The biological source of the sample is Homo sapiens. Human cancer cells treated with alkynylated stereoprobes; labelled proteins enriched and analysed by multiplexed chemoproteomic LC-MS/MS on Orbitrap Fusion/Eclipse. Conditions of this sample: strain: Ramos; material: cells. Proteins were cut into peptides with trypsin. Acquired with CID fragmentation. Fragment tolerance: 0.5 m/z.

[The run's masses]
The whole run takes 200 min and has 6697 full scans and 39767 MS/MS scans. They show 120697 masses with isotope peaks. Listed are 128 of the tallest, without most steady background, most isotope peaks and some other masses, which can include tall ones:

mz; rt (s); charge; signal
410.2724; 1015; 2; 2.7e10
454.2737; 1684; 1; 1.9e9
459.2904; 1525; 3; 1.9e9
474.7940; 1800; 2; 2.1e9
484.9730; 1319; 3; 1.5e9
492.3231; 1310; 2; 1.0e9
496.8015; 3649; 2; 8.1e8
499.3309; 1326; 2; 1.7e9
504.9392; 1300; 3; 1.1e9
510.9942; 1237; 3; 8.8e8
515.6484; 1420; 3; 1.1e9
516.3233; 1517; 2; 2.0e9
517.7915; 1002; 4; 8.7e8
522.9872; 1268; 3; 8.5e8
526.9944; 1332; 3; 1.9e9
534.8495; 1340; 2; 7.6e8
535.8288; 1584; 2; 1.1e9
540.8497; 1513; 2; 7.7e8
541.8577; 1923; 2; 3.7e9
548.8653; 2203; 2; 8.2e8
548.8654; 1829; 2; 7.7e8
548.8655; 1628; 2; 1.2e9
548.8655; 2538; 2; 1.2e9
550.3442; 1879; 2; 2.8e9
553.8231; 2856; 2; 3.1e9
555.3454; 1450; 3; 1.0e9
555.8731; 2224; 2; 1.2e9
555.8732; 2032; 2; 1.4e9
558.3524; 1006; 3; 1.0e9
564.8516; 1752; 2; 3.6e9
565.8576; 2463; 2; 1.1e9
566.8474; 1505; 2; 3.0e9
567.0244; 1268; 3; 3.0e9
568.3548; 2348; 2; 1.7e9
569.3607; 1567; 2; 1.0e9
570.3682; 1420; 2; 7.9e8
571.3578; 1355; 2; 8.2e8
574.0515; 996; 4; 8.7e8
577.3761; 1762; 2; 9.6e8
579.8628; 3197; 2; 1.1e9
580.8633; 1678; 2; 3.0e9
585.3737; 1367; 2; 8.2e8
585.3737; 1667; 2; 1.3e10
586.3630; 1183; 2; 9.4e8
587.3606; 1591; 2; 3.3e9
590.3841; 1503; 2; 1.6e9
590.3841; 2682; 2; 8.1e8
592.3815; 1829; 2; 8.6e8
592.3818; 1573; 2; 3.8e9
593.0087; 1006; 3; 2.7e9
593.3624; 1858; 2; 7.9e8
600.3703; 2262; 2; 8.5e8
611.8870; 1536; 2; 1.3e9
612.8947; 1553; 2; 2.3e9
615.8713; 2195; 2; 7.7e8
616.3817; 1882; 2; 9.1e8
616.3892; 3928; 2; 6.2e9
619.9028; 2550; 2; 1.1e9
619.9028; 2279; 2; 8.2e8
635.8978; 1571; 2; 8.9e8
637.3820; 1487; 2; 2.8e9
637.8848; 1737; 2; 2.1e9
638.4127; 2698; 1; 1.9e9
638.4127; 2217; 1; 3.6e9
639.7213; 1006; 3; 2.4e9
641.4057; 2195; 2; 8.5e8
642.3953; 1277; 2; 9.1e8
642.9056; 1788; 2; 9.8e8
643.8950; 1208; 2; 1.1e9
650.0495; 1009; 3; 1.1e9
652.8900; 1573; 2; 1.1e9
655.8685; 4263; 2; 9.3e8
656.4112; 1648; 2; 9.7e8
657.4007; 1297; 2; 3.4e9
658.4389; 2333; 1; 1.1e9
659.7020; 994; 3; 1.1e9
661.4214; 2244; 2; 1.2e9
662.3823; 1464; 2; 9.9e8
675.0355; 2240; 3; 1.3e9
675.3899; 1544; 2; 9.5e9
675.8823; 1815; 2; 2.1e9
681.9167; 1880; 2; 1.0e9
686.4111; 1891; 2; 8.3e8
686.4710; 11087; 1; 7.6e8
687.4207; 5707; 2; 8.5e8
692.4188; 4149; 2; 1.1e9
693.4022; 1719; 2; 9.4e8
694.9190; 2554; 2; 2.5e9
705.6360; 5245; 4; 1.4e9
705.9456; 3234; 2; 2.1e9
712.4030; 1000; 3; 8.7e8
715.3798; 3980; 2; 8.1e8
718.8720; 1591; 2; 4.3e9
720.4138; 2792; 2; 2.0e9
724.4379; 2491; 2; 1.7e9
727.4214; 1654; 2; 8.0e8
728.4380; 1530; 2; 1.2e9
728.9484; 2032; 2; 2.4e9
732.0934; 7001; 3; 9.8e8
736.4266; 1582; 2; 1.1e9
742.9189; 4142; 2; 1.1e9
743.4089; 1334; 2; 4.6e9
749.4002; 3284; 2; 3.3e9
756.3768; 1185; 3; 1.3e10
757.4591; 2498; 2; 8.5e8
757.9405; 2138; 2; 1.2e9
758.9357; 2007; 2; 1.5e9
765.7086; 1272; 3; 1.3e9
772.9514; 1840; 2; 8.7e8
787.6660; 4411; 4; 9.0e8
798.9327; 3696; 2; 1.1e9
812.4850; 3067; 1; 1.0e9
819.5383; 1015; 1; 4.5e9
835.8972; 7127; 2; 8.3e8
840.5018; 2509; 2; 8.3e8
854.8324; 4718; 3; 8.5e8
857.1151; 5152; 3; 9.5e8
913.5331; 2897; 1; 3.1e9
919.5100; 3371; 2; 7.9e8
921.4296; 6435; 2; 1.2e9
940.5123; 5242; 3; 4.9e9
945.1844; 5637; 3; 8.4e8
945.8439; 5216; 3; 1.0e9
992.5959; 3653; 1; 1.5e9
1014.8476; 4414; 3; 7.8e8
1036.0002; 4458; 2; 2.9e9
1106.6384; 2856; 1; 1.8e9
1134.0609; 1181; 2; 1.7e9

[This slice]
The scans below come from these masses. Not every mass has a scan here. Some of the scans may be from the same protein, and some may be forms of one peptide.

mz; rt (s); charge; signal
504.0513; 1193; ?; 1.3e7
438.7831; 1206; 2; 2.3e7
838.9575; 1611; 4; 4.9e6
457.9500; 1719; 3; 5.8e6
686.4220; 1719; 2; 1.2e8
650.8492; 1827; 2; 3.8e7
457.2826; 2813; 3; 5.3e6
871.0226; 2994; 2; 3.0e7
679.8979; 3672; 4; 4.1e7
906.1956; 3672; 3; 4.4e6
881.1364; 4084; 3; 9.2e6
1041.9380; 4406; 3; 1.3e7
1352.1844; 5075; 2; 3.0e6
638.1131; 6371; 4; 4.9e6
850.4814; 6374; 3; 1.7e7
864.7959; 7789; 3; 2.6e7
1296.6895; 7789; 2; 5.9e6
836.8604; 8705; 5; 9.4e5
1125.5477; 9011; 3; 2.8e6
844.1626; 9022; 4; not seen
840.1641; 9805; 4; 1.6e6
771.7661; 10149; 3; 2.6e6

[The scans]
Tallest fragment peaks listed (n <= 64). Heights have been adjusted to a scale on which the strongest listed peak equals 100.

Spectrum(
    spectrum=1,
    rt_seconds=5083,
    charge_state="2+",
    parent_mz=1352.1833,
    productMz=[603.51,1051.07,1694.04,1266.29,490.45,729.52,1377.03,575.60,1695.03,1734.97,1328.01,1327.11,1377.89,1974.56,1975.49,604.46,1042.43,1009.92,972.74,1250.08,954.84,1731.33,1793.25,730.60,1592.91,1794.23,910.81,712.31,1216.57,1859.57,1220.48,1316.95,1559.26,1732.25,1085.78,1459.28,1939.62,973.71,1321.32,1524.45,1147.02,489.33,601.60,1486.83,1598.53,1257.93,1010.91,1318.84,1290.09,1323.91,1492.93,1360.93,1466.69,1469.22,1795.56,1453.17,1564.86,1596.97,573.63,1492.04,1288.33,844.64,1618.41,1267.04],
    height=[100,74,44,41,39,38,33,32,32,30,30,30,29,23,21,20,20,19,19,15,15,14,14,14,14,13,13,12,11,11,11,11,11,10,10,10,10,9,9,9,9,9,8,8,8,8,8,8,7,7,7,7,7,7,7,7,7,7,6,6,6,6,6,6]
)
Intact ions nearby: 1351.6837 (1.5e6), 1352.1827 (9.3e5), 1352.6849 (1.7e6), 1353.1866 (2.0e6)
Explained peaks: 601.60 -> y6, 729.52 -> y7 +Q, 844.64 -> y8 +D, 972.74 -> y9 +Q, 1085.78 -> y10 +I, 1377.03 -> y12 +C[Carbamidomethyl]M, 1492.04 -> y13 +D, 1592.91 -> y14 +T, 1694.04 -> y15 +T, 1793.25 -> y16 +V, 490.45 -> b2 +[TMTpro]-GQ, 603.51 -> b3 +I, 910.81 -> b6 +PPL, 1009.92 -> b7 +V, 1327.11 -> b10 +TTD, 1486.83 -> b11 +C[Carbamidomethyl], 1731.33 -> b13 +MI, 954.84 -> y9-H2O, 1469.22 -> b11-H2O, 575.60 -> a3, 604.46 -> b3 isotope, 730.60 -> y7 isotope, 973.71 -> y9 isotope, 1010.91 -> b7 isotope, 1328.01 -> b10 isotope, 1377.89 -> y12 isotope, 1492.93 -> y13 isotope, 1695.03 -> y15 isotope, 1732.25 -> b13 isotope, 1794.23 -> y16 isotope
Matches:
#1 [TMTpro]-GQIPPLVTTDC[Carbamidomethyl]MIQDQGNASPR picked at isotope +1 [firm]
Protein: Protein transport protein Sec24D (SEC24D, O94855)

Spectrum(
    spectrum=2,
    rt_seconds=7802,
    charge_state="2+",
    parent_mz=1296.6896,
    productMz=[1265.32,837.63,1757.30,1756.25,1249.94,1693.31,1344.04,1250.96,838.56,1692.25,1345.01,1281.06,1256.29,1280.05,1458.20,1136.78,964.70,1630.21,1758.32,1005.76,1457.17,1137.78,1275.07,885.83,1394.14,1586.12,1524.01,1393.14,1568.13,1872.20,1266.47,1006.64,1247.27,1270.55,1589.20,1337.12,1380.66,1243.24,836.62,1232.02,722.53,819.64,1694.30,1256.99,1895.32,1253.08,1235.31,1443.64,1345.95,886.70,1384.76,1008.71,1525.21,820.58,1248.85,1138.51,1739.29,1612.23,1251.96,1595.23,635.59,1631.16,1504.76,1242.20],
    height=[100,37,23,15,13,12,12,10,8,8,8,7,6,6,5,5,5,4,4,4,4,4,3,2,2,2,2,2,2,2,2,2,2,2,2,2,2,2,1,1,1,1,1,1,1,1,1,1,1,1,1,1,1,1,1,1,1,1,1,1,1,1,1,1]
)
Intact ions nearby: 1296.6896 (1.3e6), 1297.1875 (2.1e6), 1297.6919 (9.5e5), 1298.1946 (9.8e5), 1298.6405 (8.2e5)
Explained peaks: 885.83 -> y9, 1344.04 -> y13, 1457.17 -> y14 +L, 1756.25 -> y17 +PAM, 837.63 -> b5, 1005.76 -> b7 +PA, 1136.78 -> b8 +M, 1249.94 -> b9 +L, 838.56 -> b5 isotope, 886.70 -> y9 isotope, 1006.64 -> b7 isotope, 1137.78 -> b8 isotope, 1250.96 -> b9 isotope, 1345.01 -> y13 isotope
Matches:
#1 [TMTpro]-TQTSDPAMLPTM[Oxidation]IGLLAEAGVR [good]
Protein: D-3-phosphoglycerate dehydrogenase (PHGDH, O43175)

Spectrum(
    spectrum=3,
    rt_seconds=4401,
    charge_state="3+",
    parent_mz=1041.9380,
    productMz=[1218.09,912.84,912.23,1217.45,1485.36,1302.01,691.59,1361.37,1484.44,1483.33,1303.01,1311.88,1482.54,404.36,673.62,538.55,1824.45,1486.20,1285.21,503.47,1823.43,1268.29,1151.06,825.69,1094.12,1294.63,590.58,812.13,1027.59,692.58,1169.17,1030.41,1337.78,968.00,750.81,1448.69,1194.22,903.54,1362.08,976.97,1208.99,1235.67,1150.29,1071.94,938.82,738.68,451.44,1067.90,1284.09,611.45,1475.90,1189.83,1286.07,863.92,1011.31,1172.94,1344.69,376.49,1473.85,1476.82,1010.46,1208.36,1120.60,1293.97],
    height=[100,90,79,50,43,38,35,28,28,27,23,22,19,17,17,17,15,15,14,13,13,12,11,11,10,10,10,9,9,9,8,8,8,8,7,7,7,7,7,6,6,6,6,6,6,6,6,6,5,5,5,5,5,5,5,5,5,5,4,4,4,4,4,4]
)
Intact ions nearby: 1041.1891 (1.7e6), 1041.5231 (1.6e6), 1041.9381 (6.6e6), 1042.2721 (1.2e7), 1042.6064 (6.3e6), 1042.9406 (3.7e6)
Explained peaks: 451.44 -> y1 +K[TMTpro], 538.55 -> y2 +S, 738.68 -> y4 +TV, 825.69 -> y5 +S, 938.82 -> y6 +L, 750.81 -> y8++ +K[TMTpro]E, 863.92 -> y10++ +PE, 1823.43 -> y11 +P, 912.23 -> y11++, 976.97 -> y12++ +E, 1027.59 -> y13++ +T, 1120.60 -> y15++ +SV, 1217.45 -> y17++ +PP, 812.13 -> y17+++, 404.36 -> b1 +[TMTpro]-V, 503.47 -> b2 +V, 590.58 -> b3 +S, 691.59 -> b4 +T, 1071.94 -> b8, 1172.94 -> b9 +T, 1302.01 -> b10 +E, 1150.29 -> b16++, 1293.97 -> b19++ +STV, 1208.36 -> y17-H2O++, 673.62 -> b4-H2O, 376.49 -> a1, 692.58 -> b4 isotope, 1303.01 -> b10 isotope, 1824.45 -> y11 isotope
Matches:
#1 [TMTpro]-VVSTPPSVTEPPEK[TMTpro]ELSTVSK[TMTpro] [firm]
Protein: A-kinase anchor protein 1, mitochondrial (AKAP1, Q92667)

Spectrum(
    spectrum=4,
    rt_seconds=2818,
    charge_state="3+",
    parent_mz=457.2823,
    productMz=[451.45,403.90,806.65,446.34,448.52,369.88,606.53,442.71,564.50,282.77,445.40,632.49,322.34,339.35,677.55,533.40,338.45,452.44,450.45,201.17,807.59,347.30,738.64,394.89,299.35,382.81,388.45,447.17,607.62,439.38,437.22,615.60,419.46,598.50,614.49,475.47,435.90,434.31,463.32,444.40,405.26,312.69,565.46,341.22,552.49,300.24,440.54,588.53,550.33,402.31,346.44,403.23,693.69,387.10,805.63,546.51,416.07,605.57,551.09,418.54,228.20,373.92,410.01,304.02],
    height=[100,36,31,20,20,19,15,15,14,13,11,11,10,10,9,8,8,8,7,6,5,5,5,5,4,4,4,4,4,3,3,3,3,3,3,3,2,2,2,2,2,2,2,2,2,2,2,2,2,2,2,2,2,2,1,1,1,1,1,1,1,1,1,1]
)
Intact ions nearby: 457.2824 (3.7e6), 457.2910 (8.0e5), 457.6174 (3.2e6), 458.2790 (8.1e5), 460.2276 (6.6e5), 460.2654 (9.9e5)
Explained peaks: 451.45 -> y1 +K[TMTpro], 564.50 -> y2 +I, 677.55 -> y3 +L, 339.35 -> y3++, 806.65 -> y4 +E, 347.30 -> b4++, 282.77 -> y2++ or b3++, 403.90 -> y4++ or b5++, 452.44 -> y1 isotope, 565.46 -> y2 isotope, 807.59 -> y4 isotope
Matches:
#1 [TMTpro]-MAGELIK[TMTpro] [tentative]
Protein: Probable ATP-dependent RNA helicase DDX53 (DDX53, Q86TM3), if the peptide is right

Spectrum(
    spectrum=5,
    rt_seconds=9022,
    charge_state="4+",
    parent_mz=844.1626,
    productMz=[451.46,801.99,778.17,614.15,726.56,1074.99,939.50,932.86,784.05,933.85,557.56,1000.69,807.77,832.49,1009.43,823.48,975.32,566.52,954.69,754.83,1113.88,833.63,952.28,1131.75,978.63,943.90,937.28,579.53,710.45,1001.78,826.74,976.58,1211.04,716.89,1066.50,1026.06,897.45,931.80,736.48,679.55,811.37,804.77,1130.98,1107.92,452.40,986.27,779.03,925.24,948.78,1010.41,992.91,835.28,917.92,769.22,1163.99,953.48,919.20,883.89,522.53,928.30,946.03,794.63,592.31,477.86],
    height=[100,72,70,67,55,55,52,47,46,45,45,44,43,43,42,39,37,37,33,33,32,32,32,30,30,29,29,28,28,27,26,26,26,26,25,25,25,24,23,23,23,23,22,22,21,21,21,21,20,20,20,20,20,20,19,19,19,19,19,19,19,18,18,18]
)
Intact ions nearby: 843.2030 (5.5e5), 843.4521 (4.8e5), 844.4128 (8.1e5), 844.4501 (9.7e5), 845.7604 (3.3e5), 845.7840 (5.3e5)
Explained peaks: 451.46 -> y1 +K[TMTpro], 566.52 -> y2 +D, 726.56 -> y3 +C[Carbamidomethyl], 954.69 -> y5 +ID, 1009.43 -> y15++, 1000.69 -> b7, 1113.88 -> b8 +I, 1211.04 -> b20++, 835.28 -> b13-H2O++, 736.48 -> y10++ or b11++, 952.28 -> y14++ or b15++, 452.40 -> y1 isotope
Matches:
#1 [TMTpro]-ATDFFGGILMNNTTDVEM[Oxidation]AAIDC[Carbamidomethyl]DK[TMTpro] [fair]
#2 [TMTpro]-ATDFFGGILM[Oxidation]NNTTDVEMAAIDC[Carbamidomethyl]DK[TMTpro] [speculative]
Too few site-determining ions to place the modification firmly.
Protein: Protein transport protein Sec24D (SEC24D, O94855)

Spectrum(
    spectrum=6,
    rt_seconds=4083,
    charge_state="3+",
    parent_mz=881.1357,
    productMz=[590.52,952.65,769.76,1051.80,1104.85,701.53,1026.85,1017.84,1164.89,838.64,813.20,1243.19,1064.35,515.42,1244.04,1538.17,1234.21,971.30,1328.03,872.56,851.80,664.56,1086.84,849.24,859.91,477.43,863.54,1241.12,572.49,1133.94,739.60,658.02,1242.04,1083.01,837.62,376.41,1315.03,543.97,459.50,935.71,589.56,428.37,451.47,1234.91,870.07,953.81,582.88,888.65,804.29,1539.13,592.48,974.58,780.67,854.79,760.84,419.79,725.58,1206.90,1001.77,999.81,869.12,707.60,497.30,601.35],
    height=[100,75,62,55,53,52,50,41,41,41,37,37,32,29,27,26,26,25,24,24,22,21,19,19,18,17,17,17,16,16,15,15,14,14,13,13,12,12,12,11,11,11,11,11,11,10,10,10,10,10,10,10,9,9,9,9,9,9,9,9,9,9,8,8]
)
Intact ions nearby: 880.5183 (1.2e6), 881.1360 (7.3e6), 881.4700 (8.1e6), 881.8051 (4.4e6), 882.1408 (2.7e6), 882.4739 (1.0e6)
Explained peaks: 428.37 -> y4, 515.42 -> y5 +S, 701.53 -> y7 +GE, 838.64 -> y8 +H, 952.65 -> y9 +N, 1051.80 -> y10 +V, 1164.89 -> y11 +L, 1328.03 -> y12 +Y, 664.56 -> y12++, 1538.17 -> y14 +PL, 769.76 -> y14++, 813.20 -> y15++ +S, 1026.85 -> y19++, 1133.94 -> y21++ +TI, 376.41 -> b1 +[TMTpro]-A, 590.52 -> b3 +TI, 888.65 -> b6 +PSN, 1017.84 -> b7 +E, 1104.85 -> b8 +S, 1315.03 -> b10 +PL, 739.60 -> b11++ +Y, 971.30 -> b15++, 1064.35 -> b17++ +GE, 935.71 -> y9-NH3, 760.84 -> y14-H2O++, 804.29 -> y15-H2O++, 459.50 -> b2-H2O, 1086.84 -> b8-H2O, 999.81 -> b16++ or b7-H2O, 953.81 -> y9 isotope, 1539.13 -> y14 isotope
Matches:
#1 [TMTpro]-ATIPSNESPLYLVNHGESGPVR [firm]
Protein: Protein transport protein Sec24D (SEC24D, O94855)

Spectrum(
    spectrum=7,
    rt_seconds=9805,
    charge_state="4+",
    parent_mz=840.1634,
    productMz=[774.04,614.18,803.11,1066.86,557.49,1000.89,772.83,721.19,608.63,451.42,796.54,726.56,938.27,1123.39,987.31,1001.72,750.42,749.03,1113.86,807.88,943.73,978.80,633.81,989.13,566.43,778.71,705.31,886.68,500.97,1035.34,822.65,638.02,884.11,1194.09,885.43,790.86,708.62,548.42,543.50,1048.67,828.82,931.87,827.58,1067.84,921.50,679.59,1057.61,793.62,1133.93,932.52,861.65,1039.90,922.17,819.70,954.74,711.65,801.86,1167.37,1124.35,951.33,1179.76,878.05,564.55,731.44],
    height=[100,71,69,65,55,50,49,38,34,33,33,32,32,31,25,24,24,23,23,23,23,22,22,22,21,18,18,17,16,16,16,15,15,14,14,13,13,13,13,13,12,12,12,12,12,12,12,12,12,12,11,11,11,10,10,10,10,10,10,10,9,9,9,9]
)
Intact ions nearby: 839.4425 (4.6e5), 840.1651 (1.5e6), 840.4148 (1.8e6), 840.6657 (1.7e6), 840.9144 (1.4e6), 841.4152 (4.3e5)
Explained peaks: 451.42 -> y1 +K[TMTpro], 566.43 -> y2 +D, 726.56 -> y3 +C[Carbamidomethyl], 954.74 -> y5 +ID, 1066.86 -> y16++, 1123.39 -> y17++ +L, 1179.76 -> y18++ +I, 886.68 -> b5, 943.73 -> b6 +G, 1113.86 -> b8 +GI, 793.62 -> b12++, 1167.37 -> b19++, 564.55 -> a3, 1000.89 -> b7 or y15++
Matches:
#1 [TMTpro]-ATDFFGGILMNNTTDVEMAAIDC[Carbamidomethyl]DK[TMTpro] [good]
Protein: Protein transport protein Sec24D (SEC24D, O94855)

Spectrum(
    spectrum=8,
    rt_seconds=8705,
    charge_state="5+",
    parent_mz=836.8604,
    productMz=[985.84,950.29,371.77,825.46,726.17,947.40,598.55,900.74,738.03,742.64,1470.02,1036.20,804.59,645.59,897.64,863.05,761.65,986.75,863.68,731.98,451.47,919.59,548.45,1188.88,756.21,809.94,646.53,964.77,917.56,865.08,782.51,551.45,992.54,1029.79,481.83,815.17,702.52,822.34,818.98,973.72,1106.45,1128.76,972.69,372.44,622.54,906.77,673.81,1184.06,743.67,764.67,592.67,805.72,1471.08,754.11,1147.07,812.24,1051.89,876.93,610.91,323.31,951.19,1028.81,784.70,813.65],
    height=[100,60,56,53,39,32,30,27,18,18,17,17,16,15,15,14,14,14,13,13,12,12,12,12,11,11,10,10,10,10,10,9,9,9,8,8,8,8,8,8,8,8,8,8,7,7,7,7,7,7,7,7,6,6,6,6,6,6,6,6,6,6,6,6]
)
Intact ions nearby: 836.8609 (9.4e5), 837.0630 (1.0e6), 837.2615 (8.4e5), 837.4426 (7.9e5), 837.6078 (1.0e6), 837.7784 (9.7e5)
Explained peaks: 451.47 -> y1 +K[TMTpro], 548.45 -> y2 +P, 645.59 -> y3 +P, 323.31 -> y3++, 742.64 -> y4 +P, 371.77 -> y4++, 592.67 -> y9++, 726.17 -> y12++ +PGL, 782.51 -> y13++ +L, 1106.45 -> y20++, 1188.88 -> b9, 865.08 -> b15++, 900.74 -> b16++ +A, 950.29 -> b17++ +V, 985.84 -> b18++ +A, 743.67 -> y4 isotope
Matches:
#1 [TMTpro]-TVLGPDTAEPATAEAAVAPPDAGLPLPGLPAEGSPPPK[TMTpro] [good]
Protein: A-kinase anchor protein 1, mitochondrial (AKAP1, Q92667)

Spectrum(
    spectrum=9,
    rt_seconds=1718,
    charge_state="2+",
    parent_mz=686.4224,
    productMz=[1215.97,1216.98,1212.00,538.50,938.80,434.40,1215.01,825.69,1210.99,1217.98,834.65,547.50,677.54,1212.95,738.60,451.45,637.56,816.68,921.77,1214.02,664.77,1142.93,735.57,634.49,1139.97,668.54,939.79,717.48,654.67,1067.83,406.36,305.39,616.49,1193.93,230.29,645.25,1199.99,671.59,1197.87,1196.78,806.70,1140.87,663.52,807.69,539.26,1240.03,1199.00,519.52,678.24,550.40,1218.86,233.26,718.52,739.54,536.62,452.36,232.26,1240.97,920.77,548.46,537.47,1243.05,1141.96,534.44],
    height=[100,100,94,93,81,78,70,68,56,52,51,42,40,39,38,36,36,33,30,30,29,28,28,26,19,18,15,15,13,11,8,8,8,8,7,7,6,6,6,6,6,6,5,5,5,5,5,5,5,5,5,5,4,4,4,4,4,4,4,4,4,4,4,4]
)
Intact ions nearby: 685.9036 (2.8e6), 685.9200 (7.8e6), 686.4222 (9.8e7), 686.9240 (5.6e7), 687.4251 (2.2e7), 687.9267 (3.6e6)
Compared with scan 3, the neutral mass is about 1751.96 Da lighter. Shared peaks include scan 3's y1, y2, y4, y5 and y6.
Explained peaks: 451.45 -> y1 +K[TMTpro], 538.50 -> y2 +S, 637.56 -> y3 +V, 738.60 -> y4 +T, 825.69 -> y5 +S, 938.80 -> y6 +L, 434.40 -> b1 +[TMTpro]-E, 547.50 -> b2 +L, 634.49 -> b3 +S, 735.57 -> b4 +T, 834.65 -> b5 +V, 921.77 -> b6 +S, 920.77 -> y6-H2O, 616.49 -> b3-H2O, 717.48 -> b4-H2O, 406.36 -> a1, 519.52 -> a2, 806.70 -> a5, 677.54 -> precursor-H2O++, 452.36 -> y1 isotope, 548.46 -> b2 isotope, 718.52 -> b4-H2O isotope, 739.54 -> y4 isotope, 939.79 -> y6 isotope
Matches:
#1 [TMTpro]-ELSTVSK[TMTpro] [firm]
Protein: A-kinase anchor protein 1, mitochondrial (AKAP1, Q92667)

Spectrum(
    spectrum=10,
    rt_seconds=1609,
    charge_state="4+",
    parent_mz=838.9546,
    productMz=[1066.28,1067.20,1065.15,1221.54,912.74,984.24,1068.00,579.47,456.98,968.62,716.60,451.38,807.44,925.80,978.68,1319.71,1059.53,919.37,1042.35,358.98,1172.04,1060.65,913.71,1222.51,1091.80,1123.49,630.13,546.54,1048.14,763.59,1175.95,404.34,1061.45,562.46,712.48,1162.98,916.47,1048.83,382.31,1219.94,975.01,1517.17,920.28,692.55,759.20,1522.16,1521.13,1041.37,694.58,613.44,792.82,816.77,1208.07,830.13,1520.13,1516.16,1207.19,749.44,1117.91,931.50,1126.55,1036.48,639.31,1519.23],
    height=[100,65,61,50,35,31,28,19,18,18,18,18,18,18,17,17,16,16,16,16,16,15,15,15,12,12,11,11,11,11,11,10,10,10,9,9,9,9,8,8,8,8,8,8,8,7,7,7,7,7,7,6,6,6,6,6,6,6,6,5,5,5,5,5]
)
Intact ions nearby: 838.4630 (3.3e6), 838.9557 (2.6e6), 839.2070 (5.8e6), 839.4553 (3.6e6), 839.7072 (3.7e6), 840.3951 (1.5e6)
Explained peaks: 451.38 -> y1 +K[TMTpro], 579.47 -> y2 +Q, 716.60 -> y3 +H, 358.98 -> y3++, 912.74 -> y5 +PV, 456.98 -> y5++, 630.13 -> y8++ +SC[Carbamidomethyl]V, 1517.17 -> y10 +EE, 759.20 -> y10++, 712.48 -> y13+++ +GQK[TMTpro], 792.82 -> y15+++ +LQ, 404.34 -> b1 +[TMTpro]-V, 692.55 -> b3 +C[Carbamidomethyl]Q, 763.59 -> b4 +A, 978.68 -> b6 +SQ, 1219.94 -> b8 +LQ, 919.37 -> b11++ +GQK[TMTpro], 1048.14 -> b13++ +EE, 1221.54 -> b16++ +SC[Carbamidomethyl]V, 925.80 -> b19+++ +PVH, 968.62 -> b20+++ +Q, 562.46 -> y2-NH3, 1162.98 -> b15-H2O++, 546.54 -> b2-H2O or b7++, 1091.80 -> b7 or b14++, 1172.04 -> b15++ or y7, 913.71 -> y5 isotope
Matches:
#1 [TMTpro]-VC[Carbamidomethyl]QASQLQGQK[TMTpro]EESC[Carbamidomethyl]VPVHQK[TMTpro] [firm]
Protein: A-kinase anchor protein 1, mitochondrial (AKAP1, Q92667)

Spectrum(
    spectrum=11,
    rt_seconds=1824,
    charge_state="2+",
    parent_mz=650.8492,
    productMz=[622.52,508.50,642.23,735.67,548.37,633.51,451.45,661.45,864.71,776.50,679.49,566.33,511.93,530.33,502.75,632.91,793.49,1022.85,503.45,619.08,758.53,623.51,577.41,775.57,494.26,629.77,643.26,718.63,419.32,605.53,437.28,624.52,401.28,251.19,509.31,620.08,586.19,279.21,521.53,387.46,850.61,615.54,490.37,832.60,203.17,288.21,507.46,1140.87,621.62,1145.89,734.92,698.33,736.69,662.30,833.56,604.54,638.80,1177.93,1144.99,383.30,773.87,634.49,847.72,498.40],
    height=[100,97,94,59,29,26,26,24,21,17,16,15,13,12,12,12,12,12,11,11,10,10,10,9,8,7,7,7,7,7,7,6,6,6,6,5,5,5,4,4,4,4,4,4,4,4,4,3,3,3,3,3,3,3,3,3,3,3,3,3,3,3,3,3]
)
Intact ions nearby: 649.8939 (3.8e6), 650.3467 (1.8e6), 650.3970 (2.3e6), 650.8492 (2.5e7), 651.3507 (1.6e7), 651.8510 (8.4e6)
Explained peaks: 451.45 -> y1 +K[TMTpro], 508.50 -> y2 +G, 622.52 -> y3 +N, 735.67 -> y4 +L, 864.71 -> y5 +E, 1022.85 -> y7 +GT, 511.93 -> y7++, 577.41 -> y8++ +M, 279.21 -> b2 +FM, 437.28 -> b4 +GT, 566.33 -> b5 +E, 679.49 -> b6 +L, 793.49 -> b7 +N, 850.61 -> b8 +G, 604.54 -> y3-H2O, 605.53 -> y3-NH3, 718.63 -> y4-NH3, 847.72 -> y5-NH3, 419.32 -> b4-H2O, 548.37 -> b5-H2O, 661.45 -> b6-H2O, 775.57 -> b7-H2O, 776.50 -> b7-NH3, 832.60 -> b8-H2O, 251.19 -> a2, 642.23 -> precursor-H2O++, 509.31 -> y2 isotope, 623.51 -> y3 isotope, 662.30 -> b6-H2O isotope, 736.69 -> y4 isotope
Matches:
#1 FMGTELNGK[TMTpro] [firm]
Protein: D-3-phosphoglycerate dehydrogenase (PHGDH, O43175)

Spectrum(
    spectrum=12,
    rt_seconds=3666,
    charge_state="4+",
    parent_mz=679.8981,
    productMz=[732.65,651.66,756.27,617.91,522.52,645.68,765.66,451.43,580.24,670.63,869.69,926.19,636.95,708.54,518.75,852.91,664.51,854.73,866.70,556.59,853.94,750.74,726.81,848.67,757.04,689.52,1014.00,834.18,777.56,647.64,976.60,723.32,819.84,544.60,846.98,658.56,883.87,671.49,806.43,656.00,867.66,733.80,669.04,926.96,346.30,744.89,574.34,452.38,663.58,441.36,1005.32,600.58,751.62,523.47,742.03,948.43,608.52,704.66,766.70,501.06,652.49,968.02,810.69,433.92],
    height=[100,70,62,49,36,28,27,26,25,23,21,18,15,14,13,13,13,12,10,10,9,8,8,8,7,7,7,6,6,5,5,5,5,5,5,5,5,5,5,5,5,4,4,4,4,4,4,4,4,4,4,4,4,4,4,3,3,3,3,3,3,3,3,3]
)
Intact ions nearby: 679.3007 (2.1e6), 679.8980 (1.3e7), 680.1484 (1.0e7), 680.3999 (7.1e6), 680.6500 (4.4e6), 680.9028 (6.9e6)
Explained peaks: 451.43 -> y1 +K[TMTpro], 522.52 -> y2 +A, 651.66 -> y3 +E, 708.54 -> y4 +G, 765.66 -> y5 +G, 866.70 -> y6 +T, 1014.00 -> y14++, 834.18 -> b9++, 556.59 -> b9+++, 869.69 -> b10++ +A, 580.24 -> b10+++, 926.19 -> b11++ +L, 617.91 -> b11+++, 732.65 -> b15+++, 756.27 -> b16+++ +A, 848.67 -> y6-H2O, 663.58 -> a3, 452.38 -> y1 isotope, 523.47 -> y2 isotope, 652.49 -> y3 isotope, 766.70 -> y5 isotope, 867.66 -> y6 isotope
Matches:
#1 [TMTpro]-RDDSTK[TMTpro]LELALTGGEAK[TMTpro] [firm]
Protein: A-kinase anchor protein 1, mitochondrial (AKAP1, Q92667)

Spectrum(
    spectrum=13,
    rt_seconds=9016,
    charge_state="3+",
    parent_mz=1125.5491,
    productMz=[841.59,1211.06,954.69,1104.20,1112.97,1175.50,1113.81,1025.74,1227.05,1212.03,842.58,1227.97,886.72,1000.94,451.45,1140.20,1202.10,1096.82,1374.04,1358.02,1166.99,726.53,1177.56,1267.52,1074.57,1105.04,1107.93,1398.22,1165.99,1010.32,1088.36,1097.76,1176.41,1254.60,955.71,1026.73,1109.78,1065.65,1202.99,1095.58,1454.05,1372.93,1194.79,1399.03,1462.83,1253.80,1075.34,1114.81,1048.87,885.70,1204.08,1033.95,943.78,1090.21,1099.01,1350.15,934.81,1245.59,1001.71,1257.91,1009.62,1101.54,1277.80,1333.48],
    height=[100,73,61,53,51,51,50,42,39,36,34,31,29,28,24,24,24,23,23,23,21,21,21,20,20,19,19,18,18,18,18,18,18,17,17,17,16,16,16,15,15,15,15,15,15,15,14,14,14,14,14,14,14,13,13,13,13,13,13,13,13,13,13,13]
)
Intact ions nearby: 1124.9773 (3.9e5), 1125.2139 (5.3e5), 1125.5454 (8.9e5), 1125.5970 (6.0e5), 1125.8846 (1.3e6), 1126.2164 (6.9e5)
Explained peaks: 451.45 -> y1 +K[TMTpro], 726.53 -> y3 +C[Carbamidomethyl]D, 841.59 -> y4 +D, 954.69 -> y5 +I, 1025.74 -> y6 +A, 1096.82 -> y7 +A, 886.72 -> b5, 943.78 -> b6 +G, 1227.05 -> b9 +GIL, 1374.04 -> b10 +M[Oxidation], 1009.62 -> b16++, 1175.50 -> b19++ +EMA, 1211.06 -> b20++ +A, 1267.52 -> b21++ +I, 842.58 -> y4 isotope, 955.71 -> y5 isotope, 1026.73 -> y6 isotope, 1097.76 -> y7 isotope
Matches:
#1 [TMTpro]-ATDFFGGILM[Oxidation]NNTTDVEMAAIDC[Carbamidomethyl]DK[TMTpro] picked at isotope +1 [speculative]
#2 [TMTpro]-ATDFFGGILM[Oxidation]NN[Deamidated]TTDVEMAAIDC[Carbamidomethyl]DK[TMTpro] [speculative]
#3 [TMTpro]-ATDFFGGILMNNTTDVEM[Oxidation]AAIDC[Carbamidomethyl]DK[TMTpro] picked at isotope +1 [speculative]
#4 [TMTpro]-ATDFFGGILM[Oxidation]N[Deamidated]NTTDVEMAAIDC[Carbamidomethyl]DK[TMTpro] [speculative]
Protein: Protein transport protein Sec24D (SEC24D, O94855)

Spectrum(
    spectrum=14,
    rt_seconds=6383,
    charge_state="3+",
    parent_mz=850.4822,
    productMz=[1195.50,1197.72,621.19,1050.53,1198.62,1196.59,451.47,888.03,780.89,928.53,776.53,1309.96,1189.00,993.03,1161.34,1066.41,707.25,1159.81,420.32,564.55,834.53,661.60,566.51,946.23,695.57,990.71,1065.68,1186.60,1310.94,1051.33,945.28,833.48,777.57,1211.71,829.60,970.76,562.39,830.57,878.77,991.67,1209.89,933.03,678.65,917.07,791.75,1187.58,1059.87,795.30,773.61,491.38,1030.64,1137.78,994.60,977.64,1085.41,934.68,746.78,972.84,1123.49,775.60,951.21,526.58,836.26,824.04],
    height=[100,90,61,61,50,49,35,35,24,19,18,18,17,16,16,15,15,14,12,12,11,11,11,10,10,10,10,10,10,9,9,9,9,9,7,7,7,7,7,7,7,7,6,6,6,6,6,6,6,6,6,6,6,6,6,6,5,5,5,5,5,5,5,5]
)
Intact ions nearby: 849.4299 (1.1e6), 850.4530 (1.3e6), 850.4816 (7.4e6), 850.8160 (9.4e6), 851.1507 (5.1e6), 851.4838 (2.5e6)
Explained peaks: 451.47 -> y1 +K[TMTpro], 566.51 -> y2 +D, 695.57 -> y3 +E, 564.55 -> y4++ +K[TMTpro], 621.19 -> y5++ +L, 707.25 -> y7++ +GD, 780.89 -> y8++ +F, 945.28 -> y11++ +DTL, 1065.68 -> y14++ +AAV, 420.32 -> b1 +[TMTpro]-D, 491.38 -> b2 +A, 562.39 -> b3 +A, 661.60 -> b4 +V, 776.53 -> b5 +D, 990.71 -> b7 +TL, 1137.78 -> b8 +F, 928.53 -> b12++, 993.03 -> b13++ +E, 1050.53 -> b14++ +D, 878.77 -> y10-H2O++, 777.57 -> b5 isotope, 991.67 -> b7 isotope
Matches:
#1 [TMTpro]-DAAVDTLFGDLK[TMTpro]EDK[TMTpro] [firm]
Protein: Nuclear prelamin A recognition factor (NARF, Q9UHQ1)

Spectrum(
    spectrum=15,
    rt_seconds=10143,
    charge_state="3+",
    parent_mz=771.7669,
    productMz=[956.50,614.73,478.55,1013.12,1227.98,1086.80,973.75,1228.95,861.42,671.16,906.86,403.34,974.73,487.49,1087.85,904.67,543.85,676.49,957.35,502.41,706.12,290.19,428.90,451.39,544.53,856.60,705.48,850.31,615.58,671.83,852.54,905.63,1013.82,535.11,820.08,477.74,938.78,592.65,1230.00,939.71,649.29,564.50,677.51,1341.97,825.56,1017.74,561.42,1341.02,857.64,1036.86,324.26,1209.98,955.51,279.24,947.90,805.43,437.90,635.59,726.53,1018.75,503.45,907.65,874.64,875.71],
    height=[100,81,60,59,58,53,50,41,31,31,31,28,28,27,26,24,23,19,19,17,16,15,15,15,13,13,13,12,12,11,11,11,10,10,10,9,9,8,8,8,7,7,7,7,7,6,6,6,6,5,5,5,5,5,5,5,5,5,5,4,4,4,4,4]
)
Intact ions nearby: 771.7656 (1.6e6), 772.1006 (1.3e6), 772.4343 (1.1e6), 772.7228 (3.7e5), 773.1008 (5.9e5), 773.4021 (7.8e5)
Explained peaks: 290.19 -> y2 +DR, 403.34 -> y3 +L, 502.41 -> y4 +V, 904.67 -> y7 +EC[Carbamidomethyl]I, 1017.74 -> y8 +L, 1227.98 -> y10 +PL, 614.73 -> y10++, 1341.02 -> y11 +L, 671.16 -> y11++, 561.42 -> b2 +[TMTpro]-QQ, 676.49 -> b3 +D, 874.64 -> b5 +PT, 973.75 -> b6 +V, 487.49 -> b6++, 1086.80 -> b7 +L, 592.65 -> b8++ +P, 649.29 -> b9++ +L, 705.48 -> b10++ +L, 850.31 -> b12++ +EC[Carbamidomethyl], 906.86 -> b13++ +I, 956.50 -> b14++ +V, 544.53 -> b2-NH3, 856.60 -> b5-H2O, 503.45 -> y4 isotope, 677.51 -> b3 isotope, 905.63 -> y7 isotope, 974.73 -> b6 isotope, 1018.75 -> y8 isotope, 1087.85 -> b7 isotope, 1228.95 -> y10 isotope
Matches:
#1 [TMTpro]-QQDPTVLPLLEC[Carbamidomethyl]IVLDR [firm]
Protein: F-box/LRR-repeat protein 12 (FBXL12, Q9NXK8)

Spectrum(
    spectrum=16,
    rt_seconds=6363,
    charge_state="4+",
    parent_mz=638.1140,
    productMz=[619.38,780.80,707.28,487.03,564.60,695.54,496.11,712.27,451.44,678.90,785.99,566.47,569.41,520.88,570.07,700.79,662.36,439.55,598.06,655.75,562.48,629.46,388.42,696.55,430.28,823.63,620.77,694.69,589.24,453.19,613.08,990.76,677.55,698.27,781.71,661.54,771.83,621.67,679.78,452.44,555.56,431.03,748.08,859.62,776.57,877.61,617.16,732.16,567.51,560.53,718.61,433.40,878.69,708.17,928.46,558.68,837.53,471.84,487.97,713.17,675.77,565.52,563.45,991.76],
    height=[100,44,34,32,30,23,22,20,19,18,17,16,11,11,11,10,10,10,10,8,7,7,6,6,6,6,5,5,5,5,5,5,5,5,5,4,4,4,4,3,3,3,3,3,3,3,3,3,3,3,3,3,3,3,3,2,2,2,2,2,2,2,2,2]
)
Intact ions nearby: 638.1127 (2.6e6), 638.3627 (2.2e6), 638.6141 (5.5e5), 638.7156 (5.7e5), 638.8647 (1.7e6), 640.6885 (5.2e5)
Same neutral mass as scan 14, at another charge and at about the same time. Recurring here: scan 14's b5, b7, y1, y2, y3, y4++, y7++ and y8++.
Explained peaks: 451.44 -> y1 +K[TMTpro], 566.47 -> y2 +D, 695.54 -> y3 +E, 564.60 -> y4++ +K[TMTpro], 678.90 -> y6++ +DL, 707.28 -> y7++ +G, 780.80 -> y8++ +F, 520.88 -> y8+++, 562.48 -> b3 +[TMTpro]-DAA, 661.54 -> b4 +V, 776.57 -> b5 +D, 877.61 -> b6 +T, 439.55 -> b6++, 990.76 -> b7 +L, 496.11 -> b7++, 569.41 -> b8++ +F, 598.06 -> b9++ +G, 712.27 -> b11++ +DL, 487.03 -> b7-H2O++, 452.44 -> y1 isotope, 563.45 -> b3 isotope, 567.51 -> y2 isotope, 696.55 -> y3 isotope, 991.76 -> b7 isotope
Matches:
#1 [TMTpro]-DAAVDTLFGDLK[TMTpro]EDK[TMTpro] [firm]
Protein: Nuclear prelamin A recognition factor (NARF, Q9UHQ1)

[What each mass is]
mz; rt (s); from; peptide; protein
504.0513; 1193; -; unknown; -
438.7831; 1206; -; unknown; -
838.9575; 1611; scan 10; [TMTpro]-VC[Carbamidomethyl]QASQLQGQK[TMTpro]EESC[Carbamidomethyl]VPVHQK[TMTpro]; AKAP1
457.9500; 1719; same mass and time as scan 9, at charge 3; [TMTpro]-ELSTVSK[TMTpro]; AKAP1
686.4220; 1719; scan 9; [TMTpro]-ELSTVSK[TMTpro]; AKAP1
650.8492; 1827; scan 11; FMGTELNGK[TMTpro]; PHGDH
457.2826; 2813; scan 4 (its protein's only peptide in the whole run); [TMTpro]-MAGELIK[TMTpro] (only a guess); DDX53, if the peptide is right (rests on one peptide)
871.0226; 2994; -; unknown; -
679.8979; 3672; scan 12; [TMTpro]-RDDSTK[TMTpro]LELALTGGEAK[TMTpro]; AKAP1
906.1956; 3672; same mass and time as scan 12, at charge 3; [TMTpro]-RDDSTK[TMTpro]LELALTGGEAK[TMTpro]; AKAP1
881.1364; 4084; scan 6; [TMTpro]-ATIPSNESPLYLVNHGESGPVR; SEC24D
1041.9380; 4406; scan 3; [TMTpro]-VVSTPPSVTEPPEK[TMTpro]ELSTVSK[TMTpro]; AKAP1
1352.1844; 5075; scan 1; [TMTpro]-GQIPPLVTTDC[Carbamidomethyl]MIQDQGNASPR picked at isotope +1; SEC24D
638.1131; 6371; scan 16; [TMTpro]-DAAVDTLFGDLK[TMTpro]EDK[TMTpro]; NARF
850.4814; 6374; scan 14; [TMTpro]-DAAVDTLFGDLK[TMTpro]EDK[TMTpro]; NARF
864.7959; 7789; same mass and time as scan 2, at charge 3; [TMTpro]-TQTSDPAMLPTM[Oxidation]IGLLAEAGVR; PHGDH
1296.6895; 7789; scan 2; [TMTpro]-TQTSDPAMLPTM[Oxidation]IGLLAEAGVR; PHGDH
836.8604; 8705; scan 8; [TMTpro]-TVLGPDTAEPATAEAAVAPPDAGLPLPGLPAEGSPPPK[TMTpro]; AKAP1
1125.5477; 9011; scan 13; [TMTpro]-ATDFFGGILM[Oxidation]NNTTDVEMAAIDC[Carbamidomethyl]DK[TMTpro] picked at isotope +1 (modification uncertain); SEC24D
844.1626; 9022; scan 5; [TMTpro]-ATDFFGGILMNNTTDVEM[Oxidation]AAIDC[Carbamidomethyl]DK[TMTpro] (site uncertain); SEC24D
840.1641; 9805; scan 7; [TMTpro]-ATDFFGGILMNNTTDVEMAAIDC[Carbamidomethyl]DK[TMTpro]; SEC24D
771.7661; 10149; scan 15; [TMTpro]-QQDPTVLPLLEC[Carbamidomethyl]IVLDR; FBXL12

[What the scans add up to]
- Scans 1, 5, 6, 7 and 13: 3 peptides of Protein transport protein Sec24D (SEC24D, O94855). These scans cover residues 289-310, 341-362 and 701-725 of its 1032 residues.
- Scans 2 and 11: 2 peptides of D-3-phosphoglycerate dehydrogenase (PHGDH, O43175). These scans cover residues 138-146 and 470-491 of its 533 residues.
- Scans 3, 8, 9, 10 and 12: 5 peptides of A-kinase anchor protein 1, mitochondrial (AKAP1, Q92667). These scans cover residues 67-87, 125-141 and 375-433 of its 903 residues.